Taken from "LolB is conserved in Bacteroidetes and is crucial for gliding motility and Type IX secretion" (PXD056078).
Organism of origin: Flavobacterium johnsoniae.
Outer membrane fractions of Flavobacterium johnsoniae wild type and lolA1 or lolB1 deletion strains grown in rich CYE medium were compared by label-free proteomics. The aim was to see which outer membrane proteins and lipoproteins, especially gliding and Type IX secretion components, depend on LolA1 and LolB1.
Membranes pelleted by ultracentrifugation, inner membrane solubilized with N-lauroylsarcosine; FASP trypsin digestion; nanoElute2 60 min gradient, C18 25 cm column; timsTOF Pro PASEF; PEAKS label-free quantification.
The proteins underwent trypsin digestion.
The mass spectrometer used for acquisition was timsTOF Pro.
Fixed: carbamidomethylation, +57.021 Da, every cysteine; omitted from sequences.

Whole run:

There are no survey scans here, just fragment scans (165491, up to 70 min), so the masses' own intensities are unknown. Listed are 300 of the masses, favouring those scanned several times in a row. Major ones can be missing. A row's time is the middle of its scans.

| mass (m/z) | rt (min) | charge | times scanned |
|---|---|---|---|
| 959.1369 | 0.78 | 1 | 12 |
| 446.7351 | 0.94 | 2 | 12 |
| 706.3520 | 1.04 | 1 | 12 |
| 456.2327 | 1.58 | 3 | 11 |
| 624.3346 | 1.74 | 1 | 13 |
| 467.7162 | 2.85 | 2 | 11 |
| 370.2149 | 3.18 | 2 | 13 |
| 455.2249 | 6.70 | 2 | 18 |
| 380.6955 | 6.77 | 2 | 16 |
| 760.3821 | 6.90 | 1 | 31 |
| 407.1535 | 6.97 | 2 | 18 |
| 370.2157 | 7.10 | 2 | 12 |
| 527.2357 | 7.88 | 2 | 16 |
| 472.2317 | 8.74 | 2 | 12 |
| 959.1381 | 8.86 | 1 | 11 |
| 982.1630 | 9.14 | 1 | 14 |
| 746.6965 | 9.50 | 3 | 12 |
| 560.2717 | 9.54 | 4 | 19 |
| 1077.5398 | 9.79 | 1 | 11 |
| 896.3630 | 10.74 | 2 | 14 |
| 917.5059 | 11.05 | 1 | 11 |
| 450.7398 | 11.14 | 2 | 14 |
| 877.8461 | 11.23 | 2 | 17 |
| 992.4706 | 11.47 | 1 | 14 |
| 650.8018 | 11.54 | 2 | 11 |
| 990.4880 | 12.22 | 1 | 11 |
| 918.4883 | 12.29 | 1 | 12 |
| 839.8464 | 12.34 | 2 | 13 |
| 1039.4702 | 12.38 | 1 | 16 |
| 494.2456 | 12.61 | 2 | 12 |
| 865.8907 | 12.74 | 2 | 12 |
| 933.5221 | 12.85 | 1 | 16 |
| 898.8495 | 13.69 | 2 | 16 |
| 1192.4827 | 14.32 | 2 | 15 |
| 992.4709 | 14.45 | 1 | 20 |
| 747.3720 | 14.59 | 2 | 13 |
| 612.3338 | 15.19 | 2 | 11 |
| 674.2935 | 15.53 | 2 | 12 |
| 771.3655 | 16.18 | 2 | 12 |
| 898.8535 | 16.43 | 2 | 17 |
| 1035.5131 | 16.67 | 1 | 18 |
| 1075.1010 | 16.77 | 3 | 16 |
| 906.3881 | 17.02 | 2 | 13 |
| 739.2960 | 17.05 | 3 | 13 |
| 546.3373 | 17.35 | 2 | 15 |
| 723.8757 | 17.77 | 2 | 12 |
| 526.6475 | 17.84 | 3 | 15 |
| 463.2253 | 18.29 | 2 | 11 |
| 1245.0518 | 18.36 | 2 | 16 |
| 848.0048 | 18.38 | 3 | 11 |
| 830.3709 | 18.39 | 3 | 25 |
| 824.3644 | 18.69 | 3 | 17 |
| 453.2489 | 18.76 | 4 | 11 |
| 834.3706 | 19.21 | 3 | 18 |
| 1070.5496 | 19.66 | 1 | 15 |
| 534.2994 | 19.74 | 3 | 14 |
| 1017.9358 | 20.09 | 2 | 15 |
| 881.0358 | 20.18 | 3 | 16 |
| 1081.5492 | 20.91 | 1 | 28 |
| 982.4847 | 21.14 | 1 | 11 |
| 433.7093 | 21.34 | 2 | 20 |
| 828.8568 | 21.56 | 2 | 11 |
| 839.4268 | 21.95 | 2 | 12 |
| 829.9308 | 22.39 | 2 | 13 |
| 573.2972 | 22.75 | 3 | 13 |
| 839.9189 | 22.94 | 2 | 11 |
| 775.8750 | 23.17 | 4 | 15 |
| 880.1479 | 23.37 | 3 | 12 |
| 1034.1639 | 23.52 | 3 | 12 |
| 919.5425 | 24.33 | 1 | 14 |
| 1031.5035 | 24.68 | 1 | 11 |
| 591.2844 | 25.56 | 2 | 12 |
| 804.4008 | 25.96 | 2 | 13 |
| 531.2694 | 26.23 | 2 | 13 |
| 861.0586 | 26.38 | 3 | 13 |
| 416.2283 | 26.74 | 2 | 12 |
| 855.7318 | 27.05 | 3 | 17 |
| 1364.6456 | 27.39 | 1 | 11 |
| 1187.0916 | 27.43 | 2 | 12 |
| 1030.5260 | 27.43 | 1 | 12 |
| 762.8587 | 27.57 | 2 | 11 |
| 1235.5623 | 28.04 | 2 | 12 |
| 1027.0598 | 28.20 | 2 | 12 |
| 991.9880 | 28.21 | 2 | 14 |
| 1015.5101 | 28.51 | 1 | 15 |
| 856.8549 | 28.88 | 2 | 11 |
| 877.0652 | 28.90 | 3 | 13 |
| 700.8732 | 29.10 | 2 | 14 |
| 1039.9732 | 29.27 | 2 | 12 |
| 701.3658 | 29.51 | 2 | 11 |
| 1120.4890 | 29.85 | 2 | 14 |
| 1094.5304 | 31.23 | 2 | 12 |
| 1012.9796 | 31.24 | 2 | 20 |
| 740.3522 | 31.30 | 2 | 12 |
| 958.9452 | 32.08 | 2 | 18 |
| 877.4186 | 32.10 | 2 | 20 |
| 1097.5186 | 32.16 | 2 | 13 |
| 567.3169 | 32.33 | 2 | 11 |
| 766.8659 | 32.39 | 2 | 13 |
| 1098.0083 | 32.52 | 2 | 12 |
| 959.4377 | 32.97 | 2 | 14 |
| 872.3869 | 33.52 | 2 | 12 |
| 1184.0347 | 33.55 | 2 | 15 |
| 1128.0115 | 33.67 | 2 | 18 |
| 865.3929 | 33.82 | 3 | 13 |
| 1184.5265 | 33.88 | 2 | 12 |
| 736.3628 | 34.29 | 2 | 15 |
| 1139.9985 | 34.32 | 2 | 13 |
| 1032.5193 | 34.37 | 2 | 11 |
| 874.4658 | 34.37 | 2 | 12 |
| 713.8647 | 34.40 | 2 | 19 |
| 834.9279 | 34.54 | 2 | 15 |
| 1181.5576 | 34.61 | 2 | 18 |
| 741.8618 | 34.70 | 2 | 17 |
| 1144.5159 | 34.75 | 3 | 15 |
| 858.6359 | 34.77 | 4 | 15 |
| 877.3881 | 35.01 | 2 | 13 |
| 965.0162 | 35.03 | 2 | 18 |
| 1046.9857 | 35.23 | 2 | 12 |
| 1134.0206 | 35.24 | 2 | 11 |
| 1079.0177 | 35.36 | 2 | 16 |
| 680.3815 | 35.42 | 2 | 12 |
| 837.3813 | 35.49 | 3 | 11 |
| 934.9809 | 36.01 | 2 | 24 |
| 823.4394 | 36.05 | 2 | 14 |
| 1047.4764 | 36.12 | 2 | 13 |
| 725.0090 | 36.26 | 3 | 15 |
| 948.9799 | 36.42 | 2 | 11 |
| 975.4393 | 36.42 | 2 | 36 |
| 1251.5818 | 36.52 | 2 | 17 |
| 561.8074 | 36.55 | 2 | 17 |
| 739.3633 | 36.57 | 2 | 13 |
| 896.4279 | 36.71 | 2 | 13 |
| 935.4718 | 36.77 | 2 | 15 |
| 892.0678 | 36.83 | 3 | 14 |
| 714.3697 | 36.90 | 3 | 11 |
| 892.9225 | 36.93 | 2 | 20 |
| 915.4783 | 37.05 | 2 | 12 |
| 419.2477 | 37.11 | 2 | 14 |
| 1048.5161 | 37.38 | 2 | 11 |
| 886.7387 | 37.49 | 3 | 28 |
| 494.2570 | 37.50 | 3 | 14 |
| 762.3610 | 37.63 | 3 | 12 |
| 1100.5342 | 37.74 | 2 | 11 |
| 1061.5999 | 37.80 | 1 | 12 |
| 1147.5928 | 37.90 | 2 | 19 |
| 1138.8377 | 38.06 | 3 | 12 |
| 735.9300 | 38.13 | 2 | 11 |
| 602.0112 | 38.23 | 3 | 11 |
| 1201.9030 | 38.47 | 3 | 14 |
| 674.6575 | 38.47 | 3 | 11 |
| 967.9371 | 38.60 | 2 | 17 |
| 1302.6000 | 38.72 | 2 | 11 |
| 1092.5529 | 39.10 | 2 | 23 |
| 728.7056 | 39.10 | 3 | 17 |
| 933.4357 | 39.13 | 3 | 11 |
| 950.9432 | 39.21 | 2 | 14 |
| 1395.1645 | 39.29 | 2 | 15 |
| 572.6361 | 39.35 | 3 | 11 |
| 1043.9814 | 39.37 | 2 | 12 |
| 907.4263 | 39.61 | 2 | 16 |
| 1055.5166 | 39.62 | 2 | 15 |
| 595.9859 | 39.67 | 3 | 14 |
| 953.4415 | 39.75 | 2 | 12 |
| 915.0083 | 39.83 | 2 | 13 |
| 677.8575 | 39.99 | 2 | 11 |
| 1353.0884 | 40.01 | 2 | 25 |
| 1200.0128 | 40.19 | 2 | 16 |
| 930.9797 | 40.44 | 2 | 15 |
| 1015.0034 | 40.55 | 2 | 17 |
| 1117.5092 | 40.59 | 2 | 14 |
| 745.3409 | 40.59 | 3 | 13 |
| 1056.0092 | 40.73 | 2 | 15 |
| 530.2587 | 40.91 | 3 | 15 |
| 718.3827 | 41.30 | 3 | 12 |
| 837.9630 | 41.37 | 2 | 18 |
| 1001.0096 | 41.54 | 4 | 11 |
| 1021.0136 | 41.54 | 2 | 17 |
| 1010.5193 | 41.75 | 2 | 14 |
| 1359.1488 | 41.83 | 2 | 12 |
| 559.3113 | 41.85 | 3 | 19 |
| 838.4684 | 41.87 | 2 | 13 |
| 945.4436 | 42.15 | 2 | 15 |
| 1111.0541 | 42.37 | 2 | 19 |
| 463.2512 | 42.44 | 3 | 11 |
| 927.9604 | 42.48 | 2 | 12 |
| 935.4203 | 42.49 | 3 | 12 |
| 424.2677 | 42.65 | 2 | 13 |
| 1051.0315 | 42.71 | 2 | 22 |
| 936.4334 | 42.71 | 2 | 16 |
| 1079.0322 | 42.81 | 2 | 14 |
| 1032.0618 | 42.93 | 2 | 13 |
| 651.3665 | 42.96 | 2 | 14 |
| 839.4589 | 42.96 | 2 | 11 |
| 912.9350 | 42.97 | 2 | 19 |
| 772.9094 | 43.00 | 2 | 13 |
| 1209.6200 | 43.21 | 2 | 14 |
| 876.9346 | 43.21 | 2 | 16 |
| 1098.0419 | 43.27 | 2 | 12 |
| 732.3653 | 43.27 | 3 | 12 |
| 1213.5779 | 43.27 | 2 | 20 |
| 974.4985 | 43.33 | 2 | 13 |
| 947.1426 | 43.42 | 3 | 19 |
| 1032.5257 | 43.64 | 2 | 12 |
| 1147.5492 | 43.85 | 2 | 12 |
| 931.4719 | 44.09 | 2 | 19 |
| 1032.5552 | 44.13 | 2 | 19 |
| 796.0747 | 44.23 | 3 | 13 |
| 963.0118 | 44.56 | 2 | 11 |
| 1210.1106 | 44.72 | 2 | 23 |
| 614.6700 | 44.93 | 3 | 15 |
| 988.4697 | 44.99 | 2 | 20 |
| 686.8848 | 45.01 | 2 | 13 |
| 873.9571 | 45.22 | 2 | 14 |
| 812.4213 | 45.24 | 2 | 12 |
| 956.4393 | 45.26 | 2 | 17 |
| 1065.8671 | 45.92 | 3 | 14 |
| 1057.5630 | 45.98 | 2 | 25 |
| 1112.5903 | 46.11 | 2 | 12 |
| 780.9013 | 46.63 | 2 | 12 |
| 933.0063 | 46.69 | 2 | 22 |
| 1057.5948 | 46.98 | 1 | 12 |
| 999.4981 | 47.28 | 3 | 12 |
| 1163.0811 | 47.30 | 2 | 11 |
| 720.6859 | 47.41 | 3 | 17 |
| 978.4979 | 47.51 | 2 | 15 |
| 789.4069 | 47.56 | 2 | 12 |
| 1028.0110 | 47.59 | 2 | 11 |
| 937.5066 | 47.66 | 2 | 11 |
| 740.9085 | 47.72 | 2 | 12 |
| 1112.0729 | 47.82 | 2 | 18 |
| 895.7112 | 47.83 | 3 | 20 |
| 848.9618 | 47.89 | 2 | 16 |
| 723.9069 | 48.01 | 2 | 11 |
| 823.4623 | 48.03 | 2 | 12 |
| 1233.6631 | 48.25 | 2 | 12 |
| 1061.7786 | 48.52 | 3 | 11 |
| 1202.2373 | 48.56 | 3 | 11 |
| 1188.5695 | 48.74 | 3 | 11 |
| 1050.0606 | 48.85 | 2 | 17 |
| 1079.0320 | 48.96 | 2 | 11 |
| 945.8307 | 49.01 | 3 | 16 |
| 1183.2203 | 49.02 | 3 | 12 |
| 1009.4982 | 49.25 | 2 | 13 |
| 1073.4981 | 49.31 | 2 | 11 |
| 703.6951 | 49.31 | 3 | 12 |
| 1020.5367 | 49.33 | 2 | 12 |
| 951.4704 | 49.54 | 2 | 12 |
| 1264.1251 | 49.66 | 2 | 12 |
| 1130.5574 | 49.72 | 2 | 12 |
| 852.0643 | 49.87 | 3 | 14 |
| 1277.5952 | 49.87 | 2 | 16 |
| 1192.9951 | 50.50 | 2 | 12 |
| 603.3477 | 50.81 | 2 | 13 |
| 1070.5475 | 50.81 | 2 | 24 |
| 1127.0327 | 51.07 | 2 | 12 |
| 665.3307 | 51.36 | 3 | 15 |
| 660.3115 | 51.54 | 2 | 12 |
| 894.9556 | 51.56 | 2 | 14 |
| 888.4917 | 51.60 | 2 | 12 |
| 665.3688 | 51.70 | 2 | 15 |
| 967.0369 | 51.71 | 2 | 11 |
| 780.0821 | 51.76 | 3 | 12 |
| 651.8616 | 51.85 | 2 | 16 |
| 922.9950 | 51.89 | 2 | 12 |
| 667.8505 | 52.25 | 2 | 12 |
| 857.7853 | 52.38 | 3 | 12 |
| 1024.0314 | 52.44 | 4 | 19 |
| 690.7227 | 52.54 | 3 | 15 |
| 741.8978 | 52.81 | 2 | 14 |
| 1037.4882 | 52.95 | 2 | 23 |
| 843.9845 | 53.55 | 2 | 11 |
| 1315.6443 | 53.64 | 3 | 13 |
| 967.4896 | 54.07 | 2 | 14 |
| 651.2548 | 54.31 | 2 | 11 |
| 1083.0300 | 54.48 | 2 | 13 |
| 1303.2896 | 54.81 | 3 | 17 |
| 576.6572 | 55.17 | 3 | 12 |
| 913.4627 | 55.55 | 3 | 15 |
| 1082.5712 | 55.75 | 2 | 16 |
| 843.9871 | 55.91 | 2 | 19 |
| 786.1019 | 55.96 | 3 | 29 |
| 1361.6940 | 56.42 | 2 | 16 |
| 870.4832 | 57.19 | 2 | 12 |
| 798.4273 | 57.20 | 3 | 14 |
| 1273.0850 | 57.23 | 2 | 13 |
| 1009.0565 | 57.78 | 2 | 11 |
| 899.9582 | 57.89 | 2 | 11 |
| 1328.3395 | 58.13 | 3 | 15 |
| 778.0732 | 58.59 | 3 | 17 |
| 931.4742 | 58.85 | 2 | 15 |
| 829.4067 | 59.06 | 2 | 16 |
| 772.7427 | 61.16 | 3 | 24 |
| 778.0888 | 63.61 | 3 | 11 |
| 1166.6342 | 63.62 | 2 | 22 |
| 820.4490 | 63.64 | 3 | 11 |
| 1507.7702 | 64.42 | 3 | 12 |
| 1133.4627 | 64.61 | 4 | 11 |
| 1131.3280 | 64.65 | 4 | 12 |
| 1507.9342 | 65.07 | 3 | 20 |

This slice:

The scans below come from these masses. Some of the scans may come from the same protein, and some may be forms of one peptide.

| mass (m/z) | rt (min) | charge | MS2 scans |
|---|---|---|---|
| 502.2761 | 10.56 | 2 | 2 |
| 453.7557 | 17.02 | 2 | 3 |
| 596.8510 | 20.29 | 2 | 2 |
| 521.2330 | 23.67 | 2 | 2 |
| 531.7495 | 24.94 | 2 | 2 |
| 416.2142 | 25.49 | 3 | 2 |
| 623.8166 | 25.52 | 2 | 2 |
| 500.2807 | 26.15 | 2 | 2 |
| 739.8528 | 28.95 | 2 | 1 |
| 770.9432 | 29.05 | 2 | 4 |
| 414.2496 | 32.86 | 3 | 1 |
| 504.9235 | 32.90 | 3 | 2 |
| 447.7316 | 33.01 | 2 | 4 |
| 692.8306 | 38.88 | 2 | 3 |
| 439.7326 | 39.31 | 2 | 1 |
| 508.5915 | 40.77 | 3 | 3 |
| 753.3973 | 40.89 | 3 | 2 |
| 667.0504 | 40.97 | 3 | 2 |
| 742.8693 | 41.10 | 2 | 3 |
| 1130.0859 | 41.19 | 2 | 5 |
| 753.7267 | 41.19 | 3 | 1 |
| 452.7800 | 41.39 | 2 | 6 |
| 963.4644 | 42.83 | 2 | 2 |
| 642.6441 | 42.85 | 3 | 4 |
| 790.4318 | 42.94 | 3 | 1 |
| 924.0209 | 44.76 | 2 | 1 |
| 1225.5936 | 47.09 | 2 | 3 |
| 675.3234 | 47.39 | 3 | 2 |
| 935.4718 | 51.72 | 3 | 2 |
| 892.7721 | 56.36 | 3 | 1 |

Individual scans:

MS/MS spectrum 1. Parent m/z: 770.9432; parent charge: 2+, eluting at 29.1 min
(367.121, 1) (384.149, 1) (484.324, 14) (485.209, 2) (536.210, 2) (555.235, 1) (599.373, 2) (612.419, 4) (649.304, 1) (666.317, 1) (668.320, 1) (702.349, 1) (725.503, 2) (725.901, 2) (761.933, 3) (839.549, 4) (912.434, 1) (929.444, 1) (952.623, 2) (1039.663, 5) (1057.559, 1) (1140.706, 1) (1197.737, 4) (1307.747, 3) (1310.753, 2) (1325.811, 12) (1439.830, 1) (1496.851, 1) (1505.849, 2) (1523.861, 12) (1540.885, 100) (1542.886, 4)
Top candidate: TNQGTSINLKPIVR
Confidence: 0.99
Protein: DNA-directed RNA polymerase subunit beta (rpoB, A5FIJ3)
Fragment ions:
mz,ion
384.149,b4-NH3
484.324,y4
599.373,y11(2+)
612.419,y5
702.349,b7
725.503,y6
761.933,prec-H2O(2+)
839.549,y7
912.434,b9-NH3
952.623,y8
1039.663,y9
1057.559,b10
1140.706,y10
1197.737,y11
1325.811,y12
1439.830,y13
1540.885,prec

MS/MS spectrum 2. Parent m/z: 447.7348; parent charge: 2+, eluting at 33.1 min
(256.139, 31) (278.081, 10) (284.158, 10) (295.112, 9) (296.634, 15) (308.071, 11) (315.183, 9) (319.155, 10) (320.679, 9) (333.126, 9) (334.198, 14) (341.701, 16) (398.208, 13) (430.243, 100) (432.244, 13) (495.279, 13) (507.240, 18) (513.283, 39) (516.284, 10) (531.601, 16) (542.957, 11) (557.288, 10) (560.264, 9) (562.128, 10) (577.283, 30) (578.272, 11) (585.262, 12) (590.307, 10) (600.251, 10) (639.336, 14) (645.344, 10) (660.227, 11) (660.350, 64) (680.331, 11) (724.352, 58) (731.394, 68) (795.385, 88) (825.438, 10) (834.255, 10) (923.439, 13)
Top candidate: VAFM[+15.9949]PWK
Confidence: 0.98
Protein: DNA-directed RNA polymerase subunit beta (rpoB, A5FIJ3)
Fragment ions:
mz,ion
315.183,y2-H2O
430.243,y3
513.283,y4-CH4SO
560.264,y4-NH3
577.283,y4
660.350,y5-CH4SO
724.352,y5
795.385,y6

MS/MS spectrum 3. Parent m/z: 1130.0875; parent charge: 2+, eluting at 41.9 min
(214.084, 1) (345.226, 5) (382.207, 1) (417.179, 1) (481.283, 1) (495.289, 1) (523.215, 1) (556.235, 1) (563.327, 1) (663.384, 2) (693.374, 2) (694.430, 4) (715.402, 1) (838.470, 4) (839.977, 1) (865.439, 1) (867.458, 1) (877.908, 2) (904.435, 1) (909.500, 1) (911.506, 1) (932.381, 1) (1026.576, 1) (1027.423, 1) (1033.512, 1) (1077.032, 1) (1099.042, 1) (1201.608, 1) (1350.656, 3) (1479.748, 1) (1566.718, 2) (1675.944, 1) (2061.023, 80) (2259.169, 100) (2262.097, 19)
Top candidate: VVPGQVLSEGYATQN[+0.9840]GELALGR
Confidence: 0.70
Not ruled out: VVPGQVLSEGYATQ[+0.9840]NGELALGR 0.05
The peaks do not settle the modification site.
Protein: DNA-directed RNA polymerase subunit beta (rpoB, A5FIJ3), if the peptide is right
Fragment ions, taking the likeliest candidate:
mz,ion
345.226,y3
382.207,internal VPGQ
481.283,b5
495.289,internal PGQVL
563.327,b6-NH3
715.402,y7
909.500,b9
1350.656,y13
1566.718,y15
2061.023,y20

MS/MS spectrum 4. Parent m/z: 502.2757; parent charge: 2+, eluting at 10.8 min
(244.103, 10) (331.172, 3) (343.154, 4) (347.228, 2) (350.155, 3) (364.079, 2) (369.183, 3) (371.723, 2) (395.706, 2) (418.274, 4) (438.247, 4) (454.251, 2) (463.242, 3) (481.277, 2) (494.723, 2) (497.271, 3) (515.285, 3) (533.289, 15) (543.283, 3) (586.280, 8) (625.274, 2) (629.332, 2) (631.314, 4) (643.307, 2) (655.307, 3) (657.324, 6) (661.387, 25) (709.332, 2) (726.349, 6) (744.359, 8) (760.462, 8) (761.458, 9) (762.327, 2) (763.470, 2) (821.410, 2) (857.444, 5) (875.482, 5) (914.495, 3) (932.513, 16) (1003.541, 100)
Top candidate: AGDVKDASLK
Confidence: 0.99
Protein: DNA-directed RNA polymerase subunit beta (rpoB, A5FIJ3)
Fragment ions:
mz,ion
347.228,y3
371.723,y7-H2O(2+)
418.274,y4
438.247,y8(2+)
515.285,y5-H2O
533.289,y5
586.280,b6
629.332,a7
657.324,b7
661.387,y6
726.349,b8-H2O
744.359,b8
760.462,y7
857.444,b9
875.482,y8
914.495,y9-H2O
932.513,y9
1003.541,prec

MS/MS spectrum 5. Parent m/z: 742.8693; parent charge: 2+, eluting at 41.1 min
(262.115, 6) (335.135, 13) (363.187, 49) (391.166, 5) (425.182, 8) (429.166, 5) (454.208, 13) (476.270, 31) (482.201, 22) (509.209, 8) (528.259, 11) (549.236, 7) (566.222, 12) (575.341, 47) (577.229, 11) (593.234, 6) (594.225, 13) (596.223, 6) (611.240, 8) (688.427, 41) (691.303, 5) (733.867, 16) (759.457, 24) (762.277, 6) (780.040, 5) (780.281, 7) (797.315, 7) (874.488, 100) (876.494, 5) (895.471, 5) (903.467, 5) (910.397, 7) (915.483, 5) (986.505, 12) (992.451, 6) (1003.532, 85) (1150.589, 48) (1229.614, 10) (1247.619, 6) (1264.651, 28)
Top candidate: GYNFEDAIVISEK
Confidence: 0.99
Protein: DNA-directed RNA polymerase subunit beta (rpoB, A5FIJ3)
Fragment ions:
mz,ion
335.135,b3
363.187,y3
425.182,internal YNF
454.208,a4
476.270,y4
482.201,b4
575.341,y5
593.234,b5-H2O
594.225,b5-NH3
611.240,b5
688.427,y6
733.867,prec-H2O(2+)
759.457,y7
780.281,b7-NH3
797.315,b7
874.488,y8
910.397,b8
986.505,y9-NH3
992.451,b9-NH3
1003.532,y9
1150.589,y10
1247.619,y11-NH3
1264.651,y11

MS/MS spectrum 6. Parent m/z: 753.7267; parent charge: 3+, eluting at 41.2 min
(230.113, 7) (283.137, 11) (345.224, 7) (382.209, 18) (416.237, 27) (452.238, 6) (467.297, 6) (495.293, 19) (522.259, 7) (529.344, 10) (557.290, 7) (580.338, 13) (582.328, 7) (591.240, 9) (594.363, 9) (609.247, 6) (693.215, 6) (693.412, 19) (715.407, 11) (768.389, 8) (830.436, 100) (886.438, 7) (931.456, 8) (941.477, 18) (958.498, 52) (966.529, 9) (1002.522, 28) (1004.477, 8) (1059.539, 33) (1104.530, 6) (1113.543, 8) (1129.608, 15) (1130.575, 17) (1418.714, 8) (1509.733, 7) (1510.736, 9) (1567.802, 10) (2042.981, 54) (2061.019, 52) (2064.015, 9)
Top candidate: VVPGQVLSEGYATQN[+0.9840]GELALGR
Confidence: 0.90
Protein: DNA-directed RNA polymerase subunit beta (rpoB, A5FIJ3)
Fragment ions:
mz,ion
230.113,internal TQ
283.137,internal PGQ
345.224,y3
382.209,internal VPGQ
495.293,internal PGQVL
529.344,y5
580.338,b6
715.407,y7
830.436,y8
941.477,y9-NH3
958.498,y9
966.529,b10
1059.539,y10
1113.543,y11-NH3
1130.575,y11
2061.019,y20

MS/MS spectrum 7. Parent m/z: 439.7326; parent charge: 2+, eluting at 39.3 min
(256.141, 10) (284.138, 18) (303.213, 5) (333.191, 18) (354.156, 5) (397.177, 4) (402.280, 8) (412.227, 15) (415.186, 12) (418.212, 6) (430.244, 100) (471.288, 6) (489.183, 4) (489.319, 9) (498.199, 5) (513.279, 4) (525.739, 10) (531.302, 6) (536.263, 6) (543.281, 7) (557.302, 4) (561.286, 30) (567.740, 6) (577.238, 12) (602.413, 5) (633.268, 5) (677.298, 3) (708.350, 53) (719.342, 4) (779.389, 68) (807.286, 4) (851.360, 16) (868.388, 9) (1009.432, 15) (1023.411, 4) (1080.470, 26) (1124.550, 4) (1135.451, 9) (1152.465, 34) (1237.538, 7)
Against scan 2, the neutral mass is about 16.00 Da lighter. Recurring here: that scan's y3. Moved by the same mass: that scan's y4 to 561.286, y5 to 708.350, y6 to 779.389.
Top candidate: VAFMPWK
Confidence: 0.99
Protein: DNA-directed RNA polymerase subunit beta (rpoB, A5FIJ3)
Fragment ions:
mz,ion
284.138,internal PW
333.191,y2
430.244,y3
561.286,y4
708.350,y5
779.389,y6

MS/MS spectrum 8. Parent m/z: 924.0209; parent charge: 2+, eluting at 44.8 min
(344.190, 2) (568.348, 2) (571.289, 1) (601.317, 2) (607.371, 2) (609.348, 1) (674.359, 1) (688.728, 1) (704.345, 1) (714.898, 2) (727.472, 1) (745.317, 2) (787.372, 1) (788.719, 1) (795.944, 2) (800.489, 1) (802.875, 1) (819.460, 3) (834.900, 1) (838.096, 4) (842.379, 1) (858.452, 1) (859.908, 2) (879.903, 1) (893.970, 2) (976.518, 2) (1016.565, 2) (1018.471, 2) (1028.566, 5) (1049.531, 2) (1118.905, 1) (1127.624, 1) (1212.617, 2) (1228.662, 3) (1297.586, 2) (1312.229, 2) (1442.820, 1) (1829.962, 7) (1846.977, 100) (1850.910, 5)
Top candidate: EKFTITVGDELPSGILK
Confidence: 0.90
Protein: DNA-directed RNA polymerase subunit beta (rpoB, A5FIJ3)
Fragment ions:
mz,ion
727.472,y7
819.460,b7
1028.566,y10
1127.624,y11
1228.662,y12
1442.820,y14

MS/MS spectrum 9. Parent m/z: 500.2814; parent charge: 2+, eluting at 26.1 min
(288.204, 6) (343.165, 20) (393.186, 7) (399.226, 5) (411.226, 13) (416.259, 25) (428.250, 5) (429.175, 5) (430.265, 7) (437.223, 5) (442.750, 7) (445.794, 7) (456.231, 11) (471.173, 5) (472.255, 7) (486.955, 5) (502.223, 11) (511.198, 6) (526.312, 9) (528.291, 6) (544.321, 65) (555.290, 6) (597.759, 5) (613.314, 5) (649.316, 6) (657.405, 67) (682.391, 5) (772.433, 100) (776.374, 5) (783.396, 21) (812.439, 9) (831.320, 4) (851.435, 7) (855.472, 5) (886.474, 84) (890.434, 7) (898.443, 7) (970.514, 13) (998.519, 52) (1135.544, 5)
Top candidate: LNDLQGALR
Confidence: 0.99
Protein: DNA-directed RNA polymerase subunit beta (rpoB, A5FIJ3)
Fragment ions:
mz,ion
288.204,y2
343.165,b3
416.259,y4
544.321,y5
657.405,y6
772.433,y7
886.474,y8

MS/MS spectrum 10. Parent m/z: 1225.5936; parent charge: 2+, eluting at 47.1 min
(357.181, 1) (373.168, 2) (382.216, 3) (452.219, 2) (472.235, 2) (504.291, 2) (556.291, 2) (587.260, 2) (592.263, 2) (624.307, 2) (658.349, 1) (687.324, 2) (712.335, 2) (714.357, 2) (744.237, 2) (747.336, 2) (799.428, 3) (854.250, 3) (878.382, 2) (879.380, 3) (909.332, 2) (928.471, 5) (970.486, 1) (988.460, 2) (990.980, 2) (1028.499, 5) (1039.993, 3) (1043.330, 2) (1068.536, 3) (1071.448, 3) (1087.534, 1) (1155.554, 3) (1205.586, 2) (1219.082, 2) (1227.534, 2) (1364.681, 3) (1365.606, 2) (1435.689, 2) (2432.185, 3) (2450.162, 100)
Top candidate: VTDGVVDLESAPIYLSAEEEEGK
Confidence: 0.90
Protein: DNA-directed RNA polymerase subunit beta (rpoB, A5FIJ3)
Fragment ions:
mz,ion
373.168,b4
472.235,b5
799.428,b8
878.382,y8
928.471,b9
1068.536,b11-H2O
1364.681,y12
1435.689,y13

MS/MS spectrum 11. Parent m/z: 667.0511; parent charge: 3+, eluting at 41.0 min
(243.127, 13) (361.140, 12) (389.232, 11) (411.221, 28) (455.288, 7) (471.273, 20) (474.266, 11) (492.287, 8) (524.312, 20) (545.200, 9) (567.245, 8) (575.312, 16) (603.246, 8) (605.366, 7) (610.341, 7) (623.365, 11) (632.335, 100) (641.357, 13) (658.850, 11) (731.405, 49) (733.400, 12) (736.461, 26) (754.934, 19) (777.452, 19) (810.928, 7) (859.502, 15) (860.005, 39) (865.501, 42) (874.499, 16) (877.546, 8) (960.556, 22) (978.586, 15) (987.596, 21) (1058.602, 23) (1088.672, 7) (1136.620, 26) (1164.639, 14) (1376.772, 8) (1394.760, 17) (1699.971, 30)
Top candidate: [-17.0265]-QAVPLIRPEAPIVGTGLER
Confidence: 0.90
Protein: DNA-directed RNA polymerase subunit beta (rpoB, A5FIJ3)
Fragment ions:
mz,ion
411.221,internal EAPI
471.273,y9(2+)
474.266,y4
492.287,b5
575.312,y5
605.366,b6
632.335,y6
731.405,y7
754.934,b15-NH3(2+)
859.502,y16(2+)
1058.602,b10
1376.772,y13-H2O
1394.760,y13
1699.971,y16-H2O

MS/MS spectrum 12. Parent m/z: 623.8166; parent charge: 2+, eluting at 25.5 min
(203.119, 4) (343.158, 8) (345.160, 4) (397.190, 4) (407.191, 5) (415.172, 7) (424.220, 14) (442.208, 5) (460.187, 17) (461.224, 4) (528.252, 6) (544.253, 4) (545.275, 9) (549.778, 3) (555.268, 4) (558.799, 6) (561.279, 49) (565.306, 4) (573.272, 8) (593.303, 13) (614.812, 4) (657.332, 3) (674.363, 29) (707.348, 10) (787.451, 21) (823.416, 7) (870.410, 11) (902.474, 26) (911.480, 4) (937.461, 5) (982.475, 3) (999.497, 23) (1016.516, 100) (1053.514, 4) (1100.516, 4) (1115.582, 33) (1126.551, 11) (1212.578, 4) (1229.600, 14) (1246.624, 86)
Top candidate: MVNDLIHNYK
Confidence: 0.99
Protein: DNA-directed RNA polymerase subunit beta (rpoB, A5FIJ3)
Fragment ions:
mz,ion
203.119,a2
345.160,b3
407.191,y3-NH3
415.172,internal HNY
424.220,y3
460.187,b4
544.253,y4-NH3
545.275,a5
549.778,y9-NH3(2+)
561.279,y4
573.272,b5
614.812,prec-H2O(2+)
657.332,y5-NH3
674.363,y5
787.451,y6
823.416,b7
902.474,y7
937.461,b8
999.497,y8-NH3
1016.516,y8
1100.516,b9
1115.582,y9
1246.624,prec

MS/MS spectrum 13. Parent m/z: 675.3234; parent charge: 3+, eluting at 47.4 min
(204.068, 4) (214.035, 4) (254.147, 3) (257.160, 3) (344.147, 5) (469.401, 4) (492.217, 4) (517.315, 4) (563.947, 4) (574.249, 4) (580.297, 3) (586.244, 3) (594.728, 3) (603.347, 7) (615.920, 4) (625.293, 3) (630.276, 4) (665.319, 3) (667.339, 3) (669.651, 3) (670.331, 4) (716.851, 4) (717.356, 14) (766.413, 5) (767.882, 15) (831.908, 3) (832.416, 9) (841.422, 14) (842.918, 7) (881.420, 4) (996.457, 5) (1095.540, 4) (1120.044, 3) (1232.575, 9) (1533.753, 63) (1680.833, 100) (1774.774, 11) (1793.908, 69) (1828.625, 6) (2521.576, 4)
Top candidate: DDIFTSIHVDDYSLEVR
Confidence: 0.99
Protein: DNA-directed RNA polymerase subunit beta (rpoB, A5FIJ3)
Fragment ions:
mz,ion
257.160,y2-NH3
344.147,b3
574.249,b5-H2O
603.347,y5
669.651,prec-NH3(3+)
716.851,y12(2+)
766.413,y6
831.908,y14-H2O(2+)
832.416,y14-NH3(2+)
881.420,y7
996.457,y8
1095.540,y9
1232.575,y10
1533.753,y13
1680.833,y14
1793.908,y15

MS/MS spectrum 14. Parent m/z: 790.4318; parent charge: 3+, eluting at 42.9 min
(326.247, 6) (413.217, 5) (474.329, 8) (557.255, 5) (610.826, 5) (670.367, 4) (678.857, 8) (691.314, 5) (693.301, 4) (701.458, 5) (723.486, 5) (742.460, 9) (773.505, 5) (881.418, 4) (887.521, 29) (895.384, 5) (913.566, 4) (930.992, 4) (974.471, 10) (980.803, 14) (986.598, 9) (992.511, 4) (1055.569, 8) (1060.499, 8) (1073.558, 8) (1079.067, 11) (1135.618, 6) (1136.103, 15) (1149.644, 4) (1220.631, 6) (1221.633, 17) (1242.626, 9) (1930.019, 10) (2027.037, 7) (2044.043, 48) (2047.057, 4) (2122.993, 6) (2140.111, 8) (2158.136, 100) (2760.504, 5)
Top candidate: VLINAEGHGTVEYVDANIITIK
Confidence: 0.90
Protein: DNA-directed RNA polymerase subunit beta (rpoB, A5FIJ3)
Fragment ions:
mz,ion
326.247,b3
474.329,y4
610.826,b12(2+)
701.458,y6
887.521,y8
986.598,y9
992.511,b10
1073.558,b11-H2O
1079.067,y20(2+)
1135.618,y21(2+)
1149.644,y10
1220.631,b12
1930.019,y18
2027.037,y19-NH3
2044.043,y19
2140.111,y20-NH3

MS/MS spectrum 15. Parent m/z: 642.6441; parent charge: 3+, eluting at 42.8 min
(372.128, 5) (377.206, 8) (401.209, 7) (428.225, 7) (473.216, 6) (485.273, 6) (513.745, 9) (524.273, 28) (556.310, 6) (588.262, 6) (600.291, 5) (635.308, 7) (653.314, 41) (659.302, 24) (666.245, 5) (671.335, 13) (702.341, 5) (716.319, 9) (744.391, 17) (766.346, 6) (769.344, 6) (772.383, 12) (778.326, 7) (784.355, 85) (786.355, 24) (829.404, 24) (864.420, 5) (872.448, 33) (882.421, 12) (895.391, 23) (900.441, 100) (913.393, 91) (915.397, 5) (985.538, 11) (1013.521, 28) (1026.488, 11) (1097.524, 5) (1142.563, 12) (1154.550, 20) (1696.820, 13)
Top candidate: TQDKDALGALEMEFETK
Confidence: 0.99
Protein: DNA-directed RNA polymerase subunit beta (rpoB, A5FIJ3)
Fragment ions:
mz,ion
377.206,y3
513.745,y8(2+)
524.273,y4
588.262,b5
635.308,y5-H2O
653.314,y5
659.302,b6
744.391,a7
766.346,y6-H2O
772.383,b7
784.355,y6
829.404,b8
872.448,a9
882.421,b9-H2O
895.391,y7-H2O
900.441,b9
913.393,y7
985.538,a10
1013.521,b10
1026.488,y8
1097.524,y9
1142.563,b11
1154.550,y10
1696.820,y15

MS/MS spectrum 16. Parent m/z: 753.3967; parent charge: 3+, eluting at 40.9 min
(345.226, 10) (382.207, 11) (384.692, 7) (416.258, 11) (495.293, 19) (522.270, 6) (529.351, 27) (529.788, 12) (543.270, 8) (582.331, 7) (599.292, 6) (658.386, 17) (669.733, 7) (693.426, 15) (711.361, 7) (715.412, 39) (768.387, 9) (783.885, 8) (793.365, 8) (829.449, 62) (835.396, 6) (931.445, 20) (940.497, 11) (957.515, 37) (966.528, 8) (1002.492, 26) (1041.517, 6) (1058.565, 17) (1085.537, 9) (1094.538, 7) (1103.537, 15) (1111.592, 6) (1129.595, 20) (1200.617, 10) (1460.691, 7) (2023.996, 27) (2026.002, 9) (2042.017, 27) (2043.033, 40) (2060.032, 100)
Against scan 6, this peptide measures about 0.99 Da lighter. The peaks in common include scan 6's b10, y3, y5 and y7. Moved by the same mass: that scan's y8 to 829.449, y9 to 957.515, y10 to 1058.565, y20 to 2060.032.
Top candidate: VVPGQVLSEGYATQNGELALGR
Confidence: 0.99
Protein: DNA-directed RNA polymerase subunit beta (rpoB, A5FIJ3)
Fragment ions:
mz,ion
345.226,y3
382.207,internal VPGQ
416.258,y4
495.293,internal PGQVL
529.351,y5
529.788,y10(2+)
658.386,y6
693.426,b7
715.412,y7
829.449,y8
940.497,y9-NH3
957.515,y9
966.528,b10
1041.517,y10-NH3
1058.565,y10
1111.592,b11-H2O
1129.595,b11
1200.617,b12
1460.691,y14-H2O
2042.017,y20-H2O
2043.033,y20-NH3
2060.032,y20

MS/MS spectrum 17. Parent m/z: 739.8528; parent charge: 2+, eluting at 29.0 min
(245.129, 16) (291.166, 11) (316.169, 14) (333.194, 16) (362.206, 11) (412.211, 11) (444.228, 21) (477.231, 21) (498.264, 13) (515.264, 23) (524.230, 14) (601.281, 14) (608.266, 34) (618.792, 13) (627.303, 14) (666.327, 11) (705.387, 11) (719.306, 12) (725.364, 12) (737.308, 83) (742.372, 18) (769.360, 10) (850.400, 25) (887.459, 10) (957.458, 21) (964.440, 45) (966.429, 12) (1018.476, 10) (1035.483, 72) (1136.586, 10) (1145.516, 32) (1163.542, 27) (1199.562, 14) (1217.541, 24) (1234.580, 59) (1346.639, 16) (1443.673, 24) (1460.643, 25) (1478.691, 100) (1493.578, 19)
Top candidate: MIAQANIEMDASGK
Confidence: 0.99
Protein: DNA-directed RNA polymerase subunit beta (rpoB, A5FIJ3)
Fragment ions:
mz,ion
245.129,b2
291.166,y3
316.169,b3
362.206,y4
444.228,b4
477.231,y5
515.264,b5
608.266,y6
719.306,y7-H2O
725.364,b7-NH3
737.308,y7
850.400,y8
964.440,y9
1035.483,y10
1145.516,y11-H2O
1163.542,y11
1217.541,y12-NH3
1234.580,y12
1478.691,prec

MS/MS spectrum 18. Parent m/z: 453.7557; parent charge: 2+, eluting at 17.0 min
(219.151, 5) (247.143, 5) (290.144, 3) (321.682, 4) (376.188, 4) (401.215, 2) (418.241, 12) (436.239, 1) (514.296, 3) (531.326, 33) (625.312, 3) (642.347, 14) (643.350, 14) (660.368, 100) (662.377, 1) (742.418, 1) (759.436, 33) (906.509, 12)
Top candidate: FVELKDR
Confidence: 0.99
Protein: DNA-directed RNA polymerase subunit beta (rpoB, A5FIJ3)
Fragment ions:
mz,ion
219.151,a2
247.143,b2
290.144,y2
321.682,y5-H2O(2+)
376.188,b3
401.215,y3-NH3
418.241,y3
514.296,y4-NH3
531.326,y4
660.368,y5
742.418,y6-NH3
759.436,y6
906.509,prec

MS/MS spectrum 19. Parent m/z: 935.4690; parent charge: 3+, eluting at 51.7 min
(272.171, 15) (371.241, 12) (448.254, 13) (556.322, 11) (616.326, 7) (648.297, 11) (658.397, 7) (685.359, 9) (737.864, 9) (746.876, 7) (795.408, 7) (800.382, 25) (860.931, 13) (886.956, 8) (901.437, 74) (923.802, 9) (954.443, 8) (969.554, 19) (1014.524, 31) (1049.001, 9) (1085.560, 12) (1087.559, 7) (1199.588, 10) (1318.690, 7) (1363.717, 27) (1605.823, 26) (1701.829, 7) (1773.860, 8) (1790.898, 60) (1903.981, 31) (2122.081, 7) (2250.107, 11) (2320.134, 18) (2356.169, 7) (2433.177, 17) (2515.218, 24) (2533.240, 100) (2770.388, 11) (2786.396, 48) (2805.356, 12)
Top candidate: KFATPIFDGASLDEINALTDEANVPR
Confidence: 0.99
Protein: DNA-directed RNA polymerase subunit beta (rpoB, A5FIJ3)
Fragment ions:
mz,ion
272.171,y2
371.241,y3
448.254,b4
556.322,y5
616.326,b12-NH3(2+)
658.397,b6
685.359,y6
737.864,b14-H2O(2+)
746.876,b14(2+)
800.382,y7
886.956,b17-H2O(2+)
901.437,y8
1014.524,y9
1085.560,y10
1199.588,y11
1605.823,b15
1701.829,b16-H2O
1773.860,b17-NH3
1790.898,b17
1903.981,b18
2320.134,b22
2515.218,b24-H2O
2533.240,b24

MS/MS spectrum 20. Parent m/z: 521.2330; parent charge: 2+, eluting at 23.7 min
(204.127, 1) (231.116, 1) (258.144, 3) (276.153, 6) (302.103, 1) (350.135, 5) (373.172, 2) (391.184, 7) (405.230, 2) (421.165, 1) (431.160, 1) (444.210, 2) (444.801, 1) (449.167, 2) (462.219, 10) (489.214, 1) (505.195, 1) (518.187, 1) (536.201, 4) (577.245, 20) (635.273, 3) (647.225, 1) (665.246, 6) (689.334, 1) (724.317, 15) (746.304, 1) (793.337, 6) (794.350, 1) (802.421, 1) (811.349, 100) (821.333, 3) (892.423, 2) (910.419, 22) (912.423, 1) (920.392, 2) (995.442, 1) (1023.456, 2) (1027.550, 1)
Top candidate: MVSFDADEK
Confidence: 0.99
Protein: DNA-directed RNA polymerase subunit beta (rpoB, A5FIJ3)
Fragment ions:
mz,ion
231.116,b2
258.144,y2-H2O
276.153,y2
350.135,internal SFD
373.172,y3-H2O
391.184,y3
444.210,y4-H2O
449.167,internal FDAD
462.219,y4
577.245,y5
724.317,y6
793.337,y7-H2O
811.349,y7
910.419,y8

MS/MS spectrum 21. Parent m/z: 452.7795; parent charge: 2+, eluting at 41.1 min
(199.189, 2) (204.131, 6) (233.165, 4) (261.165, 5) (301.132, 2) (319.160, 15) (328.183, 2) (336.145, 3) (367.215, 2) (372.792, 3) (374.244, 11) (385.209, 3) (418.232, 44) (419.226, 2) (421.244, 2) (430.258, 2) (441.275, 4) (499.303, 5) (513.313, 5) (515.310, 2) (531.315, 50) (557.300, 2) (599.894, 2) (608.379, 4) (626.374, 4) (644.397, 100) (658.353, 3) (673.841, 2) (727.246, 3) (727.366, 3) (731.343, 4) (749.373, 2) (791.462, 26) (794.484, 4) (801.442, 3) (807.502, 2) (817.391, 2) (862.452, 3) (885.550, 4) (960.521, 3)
Top candidate: LFLIVN[+0.9840]GK
Confidence: 0.99
Protein: DNA-directed RNA polymerase subunit beta (rpoB, A5FIJ3)
Fragment ions:
mz,ion
204.131,y2
233.165,a2
319.160,y3
374.244,b3
385.209,internal IVN[+0.9840]G
418.232,y4
531.315,y5
644.397,y6
791.462,y7

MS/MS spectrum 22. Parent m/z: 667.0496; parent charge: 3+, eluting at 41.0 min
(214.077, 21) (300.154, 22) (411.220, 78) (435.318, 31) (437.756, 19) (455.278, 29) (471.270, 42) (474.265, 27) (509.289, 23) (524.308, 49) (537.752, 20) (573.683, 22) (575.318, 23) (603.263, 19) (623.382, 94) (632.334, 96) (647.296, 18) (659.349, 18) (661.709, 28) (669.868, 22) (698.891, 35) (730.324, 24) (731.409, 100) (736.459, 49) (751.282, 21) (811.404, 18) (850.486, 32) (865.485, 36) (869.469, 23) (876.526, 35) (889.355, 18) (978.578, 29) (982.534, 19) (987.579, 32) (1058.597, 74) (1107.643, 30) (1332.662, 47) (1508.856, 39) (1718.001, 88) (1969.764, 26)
Same precursor as scan 11 and at about the same time. The peaks in common include that scan's b10, y4, y5, y6, y7 and y9(2+).
Top candidate: [-17.0265]-QAVPLIRPEAPIVGTGLER
Confidence: 0.90
Protein: DNA-directed RNA polymerase subunit beta (rpoB, A5FIJ3)
Fragment ions:
mz,ion
300.154,internal GLE
471.270,y9(2+)
474.265,y4
575.318,y5
632.334,y6
731.409,y7
850.486,y16-H2O(2+)
987.579,b9
1058.597,b10
1508.856,b15-NH3
1718.001,y16

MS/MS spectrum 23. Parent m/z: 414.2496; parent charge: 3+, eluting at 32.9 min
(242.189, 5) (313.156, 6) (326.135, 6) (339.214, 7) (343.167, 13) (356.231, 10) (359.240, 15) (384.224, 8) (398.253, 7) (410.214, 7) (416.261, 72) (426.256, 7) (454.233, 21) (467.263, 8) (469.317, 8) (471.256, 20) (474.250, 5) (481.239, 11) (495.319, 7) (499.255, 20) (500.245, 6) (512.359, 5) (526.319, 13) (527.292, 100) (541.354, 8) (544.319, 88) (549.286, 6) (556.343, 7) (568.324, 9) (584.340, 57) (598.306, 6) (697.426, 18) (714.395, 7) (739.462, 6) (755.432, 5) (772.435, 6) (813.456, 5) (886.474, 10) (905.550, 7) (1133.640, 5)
Against scan 9, the neutral mass is about 241.18 Da heavier. Shared peaks include that scan's y4, y5, y7 and y8. Shifted by that mass: that scan's b3 to 584.340 (b5 here).
Top candidate: IKLNDLQGALR
Confidence: 0.99
Protein: DNA-directed RNA polymerase subunit beta (rpoB, A5FIJ3)
Fragment ions:
mz,ion
242.189,b2
356.231,internal KLN
359.240,y3
398.253,y4-H2O
416.261,y4
469.317,b4
471.256,internal KLND
527.292,y5-NH3
544.319,y5
556.343,a5
584.340,b5
697.426,b6
772.435,y7
886.474,y8

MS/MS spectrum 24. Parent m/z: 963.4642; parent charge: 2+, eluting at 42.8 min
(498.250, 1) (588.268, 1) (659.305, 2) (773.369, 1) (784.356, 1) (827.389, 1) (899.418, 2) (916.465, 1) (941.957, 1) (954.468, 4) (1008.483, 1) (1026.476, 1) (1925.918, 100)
Same neutral mass as scan 15, at another charge and at about the same time. Recurring here: scan 15's b5, b6, y6 and y8.
Top candidate: TQDKDALGALEMEFETK
Confidence: 0.90
Protein: DNA-directed RNA polymerase subunit beta (rpoB, A5FIJ3)
Fragment ions:
mz,ion
588.268,b5
659.305,b6
784.356,y6
954.468,prec-H2O(2+)
1008.483,y8-H2O
1026.476,y8
1925.918,prec

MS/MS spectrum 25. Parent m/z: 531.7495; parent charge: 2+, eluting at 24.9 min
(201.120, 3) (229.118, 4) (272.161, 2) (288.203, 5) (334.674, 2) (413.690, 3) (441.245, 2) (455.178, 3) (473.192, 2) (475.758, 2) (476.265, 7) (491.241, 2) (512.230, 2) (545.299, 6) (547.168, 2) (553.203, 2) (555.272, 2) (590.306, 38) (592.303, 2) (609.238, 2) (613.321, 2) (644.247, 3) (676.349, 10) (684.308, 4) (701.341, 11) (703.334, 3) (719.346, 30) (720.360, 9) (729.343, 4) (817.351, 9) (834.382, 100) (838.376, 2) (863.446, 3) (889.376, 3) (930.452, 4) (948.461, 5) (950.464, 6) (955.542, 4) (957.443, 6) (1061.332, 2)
Top candidate: DLDENGMIR
Confidence: 0.99
Protein: DNA-directed RNA polymerase subunit beta (rpoB, A5FIJ3)
Fragment ions:
mz,ion
201.120,a2
229.118,b2
288.203,y2
455.178,b4-H2O
473.192,b4
476.265,y4
590.306,y5
644.247,b6
701.341,y6-H2O
719.346,y6
817.351,y7-NH3
834.382,y7
930.452,y8-NH3

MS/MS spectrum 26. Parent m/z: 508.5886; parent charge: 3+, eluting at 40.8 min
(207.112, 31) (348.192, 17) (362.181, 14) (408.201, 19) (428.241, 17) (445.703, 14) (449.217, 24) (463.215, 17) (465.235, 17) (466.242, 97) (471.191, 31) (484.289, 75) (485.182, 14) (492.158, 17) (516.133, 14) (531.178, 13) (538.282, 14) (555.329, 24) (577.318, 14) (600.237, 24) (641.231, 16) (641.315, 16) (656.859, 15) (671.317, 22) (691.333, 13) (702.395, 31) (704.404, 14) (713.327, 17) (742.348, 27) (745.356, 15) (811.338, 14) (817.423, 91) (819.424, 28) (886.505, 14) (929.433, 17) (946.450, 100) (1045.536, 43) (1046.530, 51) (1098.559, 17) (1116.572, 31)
Top candidate: MLYAVEDFAHLSK
Confidence: 0.99
Protein: DNA-directed RNA polymerase subunit beta (rpoB, A5FIJ3)
Fragment ions:
mz,ion
348.192,internal LYA
408.201,b3
484.289,y4
555.329,y5
702.395,y6
817.423,y7
929.433,y8-NH3
1045.536,y9
1046.530,y9 iso1
1098.559,y10-H2O
1116.572,y10

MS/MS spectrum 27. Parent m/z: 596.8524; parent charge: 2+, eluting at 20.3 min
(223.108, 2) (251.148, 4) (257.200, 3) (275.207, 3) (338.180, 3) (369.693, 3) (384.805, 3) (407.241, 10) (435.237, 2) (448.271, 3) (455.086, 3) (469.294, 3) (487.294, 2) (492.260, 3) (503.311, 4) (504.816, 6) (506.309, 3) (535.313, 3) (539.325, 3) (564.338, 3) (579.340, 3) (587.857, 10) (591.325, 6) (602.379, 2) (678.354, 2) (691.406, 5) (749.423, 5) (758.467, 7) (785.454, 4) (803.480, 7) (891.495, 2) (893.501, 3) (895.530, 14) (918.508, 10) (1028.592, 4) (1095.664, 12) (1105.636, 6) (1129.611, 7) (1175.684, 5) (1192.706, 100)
Top candidate: PSLHGVVLDKK
Confidence: 0.99
Protein: DNA-directed RNA polymerase subunit beta (rpoB, A5FIJ3)
Fragment ions:
mz,ion
275.207,y2
338.180,internal SLH
407.241,a4
435.237,b4
448.271,y8(2+)
492.260,b5
503.311,y4
504.816,y9(2+)
539.325,y10-H2O(2+)
587.857,prec-H2O(2+)
591.325,b6
602.379,y5
758.467,y7
785.454,b8-H2O
803.480,b8
895.530,y8
918.508,b9
1028.592,b10-H2O
1095.664,y10
1192.706,prec

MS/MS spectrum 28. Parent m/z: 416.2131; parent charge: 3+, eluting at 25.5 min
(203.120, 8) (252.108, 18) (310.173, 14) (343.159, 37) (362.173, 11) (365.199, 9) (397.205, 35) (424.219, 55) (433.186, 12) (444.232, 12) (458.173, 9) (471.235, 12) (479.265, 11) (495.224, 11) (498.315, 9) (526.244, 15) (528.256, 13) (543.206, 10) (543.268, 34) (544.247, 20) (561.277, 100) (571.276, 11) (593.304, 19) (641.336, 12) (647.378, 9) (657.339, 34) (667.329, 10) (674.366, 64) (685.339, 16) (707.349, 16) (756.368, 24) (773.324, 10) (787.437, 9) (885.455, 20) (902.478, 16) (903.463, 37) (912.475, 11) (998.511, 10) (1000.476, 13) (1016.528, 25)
The same neutral mass as scan 12, in a different charge state and at about the same time. Recurring here: that scan's y3, y4, y5, y6, y7 and y8.
Top candidate: MVNDLIHNYK
Confidence: 0.99
Protein: DNA-directed RNA polymerase subunit beta (rpoB, A5FIJ3)
Fragment ions:
mz,ion
203.120,a2
252.108,internal HN
310.173,y2
343.159,internal NDL
424.219,y3
479.265,internal DLIH
528.256,internal IHNY
543.268,y4-H2O
544.247,y4-NH3
561.277,y4
657.339,y5-NH3
674.366,y5
787.437,y6
885.455,y7-NH3
902.478,y7
998.511,y8-H2O
1016.528,y8

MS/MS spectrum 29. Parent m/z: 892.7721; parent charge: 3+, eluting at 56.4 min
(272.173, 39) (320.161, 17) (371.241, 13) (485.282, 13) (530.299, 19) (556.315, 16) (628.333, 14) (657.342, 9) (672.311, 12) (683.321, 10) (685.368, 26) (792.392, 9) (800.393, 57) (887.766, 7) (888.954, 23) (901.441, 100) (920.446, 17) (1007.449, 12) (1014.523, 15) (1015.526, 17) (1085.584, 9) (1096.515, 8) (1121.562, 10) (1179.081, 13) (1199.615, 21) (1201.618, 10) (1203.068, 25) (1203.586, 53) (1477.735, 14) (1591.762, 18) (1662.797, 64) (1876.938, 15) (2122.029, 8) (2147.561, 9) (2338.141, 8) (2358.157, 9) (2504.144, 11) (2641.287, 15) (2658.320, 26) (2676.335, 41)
Compared with scan 19, the neutral mass is about 128.09 Da lighter. Recurring here: that scan's y2, y3, y5, y6, y7, y8, y9 and y11. Moved by the same mass: that scan's b4 to 320.161 (b3 here), b6 to 530.299 (b5 here), b15 to 1477.735 (b14 here), b17 to 1662.797 (b16 here).
Top candidate: FATPIFDGASLDEINALTDEANVPR
Confidence: 0.99
Protein: DNA-directed RNA polymerase subunit beta (rpoB, A5FIJ3)
Fragment ions:
mz,ion
272.173,y2
320.161,b3
371.241,y3
485.282,y4
530.299,b5
556.315,y5
685.368,y6
792.392,b7
800.393,y7
901.441,y8
920.446,b9
1014.523,y9
1015.526,y9 iso1
1121.562,y21-H2O(2+)
1179.081,y22(2+)
1199.615,y11
1477.735,b14
1591.762,b15
1662.797,b16
1876.938,b18
2676.335,prec

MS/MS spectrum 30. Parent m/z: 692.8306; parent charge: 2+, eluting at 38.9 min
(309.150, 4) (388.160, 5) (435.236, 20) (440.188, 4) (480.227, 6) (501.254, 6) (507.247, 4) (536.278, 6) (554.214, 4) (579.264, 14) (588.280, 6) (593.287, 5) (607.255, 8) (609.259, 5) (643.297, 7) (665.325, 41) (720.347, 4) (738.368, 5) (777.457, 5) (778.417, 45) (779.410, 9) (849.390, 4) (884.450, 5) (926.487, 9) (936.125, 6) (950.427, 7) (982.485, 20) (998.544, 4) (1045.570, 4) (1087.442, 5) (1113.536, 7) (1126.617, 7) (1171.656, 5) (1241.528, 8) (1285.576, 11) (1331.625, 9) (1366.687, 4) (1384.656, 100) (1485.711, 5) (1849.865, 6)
Top candidate: VN[+0.9840]GMGFIETPYR
Confidence: 0.98
Protein: DNA-directed RNA polymerase subunit beta (rpoB, A5FIJ3)
Fragment ions:
mz,ion
435.236,y3
536.278,y4
607.255,b6
643.297,y11(2+)
665.325,y5
720.347,b7
778.417,y6
849.390,b8
950.427,b9
982.485,y8
1113.536,y9
1285.576,y11
1384.656,prec

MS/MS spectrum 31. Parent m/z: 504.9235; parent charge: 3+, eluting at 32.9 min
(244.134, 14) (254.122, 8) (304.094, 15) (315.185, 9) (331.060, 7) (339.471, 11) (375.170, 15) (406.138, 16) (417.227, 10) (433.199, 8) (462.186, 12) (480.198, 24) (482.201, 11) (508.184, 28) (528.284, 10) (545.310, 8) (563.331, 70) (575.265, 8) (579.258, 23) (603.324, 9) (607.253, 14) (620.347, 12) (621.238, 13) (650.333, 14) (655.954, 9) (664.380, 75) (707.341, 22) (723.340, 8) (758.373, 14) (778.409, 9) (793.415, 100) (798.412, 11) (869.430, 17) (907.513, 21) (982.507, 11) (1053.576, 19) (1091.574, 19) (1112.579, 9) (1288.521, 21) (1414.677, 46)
Relative to scan 30, the neutral mass is about 128.10 Da heavier. Recurring here: that scan's b6. Shifted by that mass, divided by the ion's charge: that scan's y3 to 563.331 (y4 here), y4 to 664.380 (y5 here), y5 to 793.415 (y6 here), y11(2+) to 707.341 (y12(2+) here).
Top candidate: VN[+0.9840]GMGFIETPYRK
Confidence: 0.65
Protein: DNA-directed RNA polymerase subunit beta (rpoB, A5FIJ3), if the peptide is right
Fragment ions:
mz,ion
244.134,a3
304.094,internal N[+0.9840]GM
417.227,internal PYR
563.331,y4
579.258,a6
607.253,b6
664.380,y5
707.341,y12(2+)
793.415,y6
1053.576,y8

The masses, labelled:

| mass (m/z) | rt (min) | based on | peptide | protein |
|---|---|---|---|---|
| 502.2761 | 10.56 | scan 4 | AGDVKDASLK | rpoB |
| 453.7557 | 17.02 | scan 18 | FVELKDR | rpoB |
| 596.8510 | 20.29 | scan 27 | PSLHGVVLDKK | rpoB |
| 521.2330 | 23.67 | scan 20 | MVSFDADEK | rpoB |
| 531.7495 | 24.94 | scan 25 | DLDENGMIR | rpoB |
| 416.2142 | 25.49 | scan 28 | MVNDLIHNYK | rpoB |
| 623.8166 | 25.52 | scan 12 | MVNDLIHNYK | rpoB |
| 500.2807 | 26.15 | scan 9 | LNDLQGALR | rpoB |
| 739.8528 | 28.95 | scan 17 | MIAQANIEMDASGK | rpoB |
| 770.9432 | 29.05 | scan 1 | TNQGTSINLKPIVR | rpoB |
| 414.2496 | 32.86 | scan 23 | IKLNDLQGALR | rpoB |
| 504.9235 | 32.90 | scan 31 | VN[+0.9840]GMGFIETPYRK (uncertain) | rpoB, if the peptide is right |
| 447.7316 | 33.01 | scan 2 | VAFM[+15.9949]PWK | rpoB |
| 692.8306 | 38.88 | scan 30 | VN[+0.9840]GMGFIETPYR | rpoB |
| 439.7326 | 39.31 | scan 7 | VAFMPWK | rpoB |
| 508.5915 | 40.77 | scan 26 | MLYAVEDFAHLSK | rpoB |
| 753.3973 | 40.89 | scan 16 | VVPGQVLSEGYATQNGELALGR | rpoB |
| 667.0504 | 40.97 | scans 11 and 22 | [-17.0265]-QAVPLIRPEAPIVGTGLER | rpoB |
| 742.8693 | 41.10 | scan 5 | GYNFEDAIVISEK | rpoB |
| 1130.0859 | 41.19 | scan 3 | VVPGQVLSEGYATQN[+0.9840]GELALGR (uncertain) | rpoB, if the peptide is right |
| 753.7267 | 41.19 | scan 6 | VVPGQVLSEGYATQN[+0.9840]GELALGR | rpoB |
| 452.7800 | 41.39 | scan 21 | LFLIVN[+0.9840]GK | rpoB |
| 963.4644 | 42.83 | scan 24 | TQDKDALGALEMEFETK | rpoB |
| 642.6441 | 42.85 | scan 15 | TQDKDALGALEMEFETK | rpoB |
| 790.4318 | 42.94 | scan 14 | VLINAEGHGTVEYVDANIITIK | rpoB |
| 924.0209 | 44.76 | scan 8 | EKFTITVGDELPSGILK | rpoB |
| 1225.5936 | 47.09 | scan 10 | VTDGVVDLESAPIYLSAEEEEGK | rpoB |
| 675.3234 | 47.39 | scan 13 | DDIFTSIHVDDYSLEVR | rpoB |
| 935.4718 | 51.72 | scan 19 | KFATPIFDGASLDEINALTDEANVPR | rpoB |
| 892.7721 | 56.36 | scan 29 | FATPIFDGASLDEINALTDEANVPR | rpoB |

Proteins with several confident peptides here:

- Scans 1, 2, 4, 5, 6, 7, 8, 9, 10, 11, 12, 13, 14, 15, 16, 17, 18, 19, 20, 21, 22, 23, 24, 25, 26, 27, 28, 29 and 30: 24 peptides of DNA-directed RNA polymerase subunit beta (rpoB, A5FIJ3). These scans cover residues 541-552, 554-590, 650-668, 676-697, 706-714, 724-737, 742-763, 767-786, 790-806, 829-837, 875-884, 887-897, 910-933, 938-945, 969-981, 993-1013, 1015-1031 and 1110-1135 of its 1270 residues. Scans 3 and 31 may belong here too.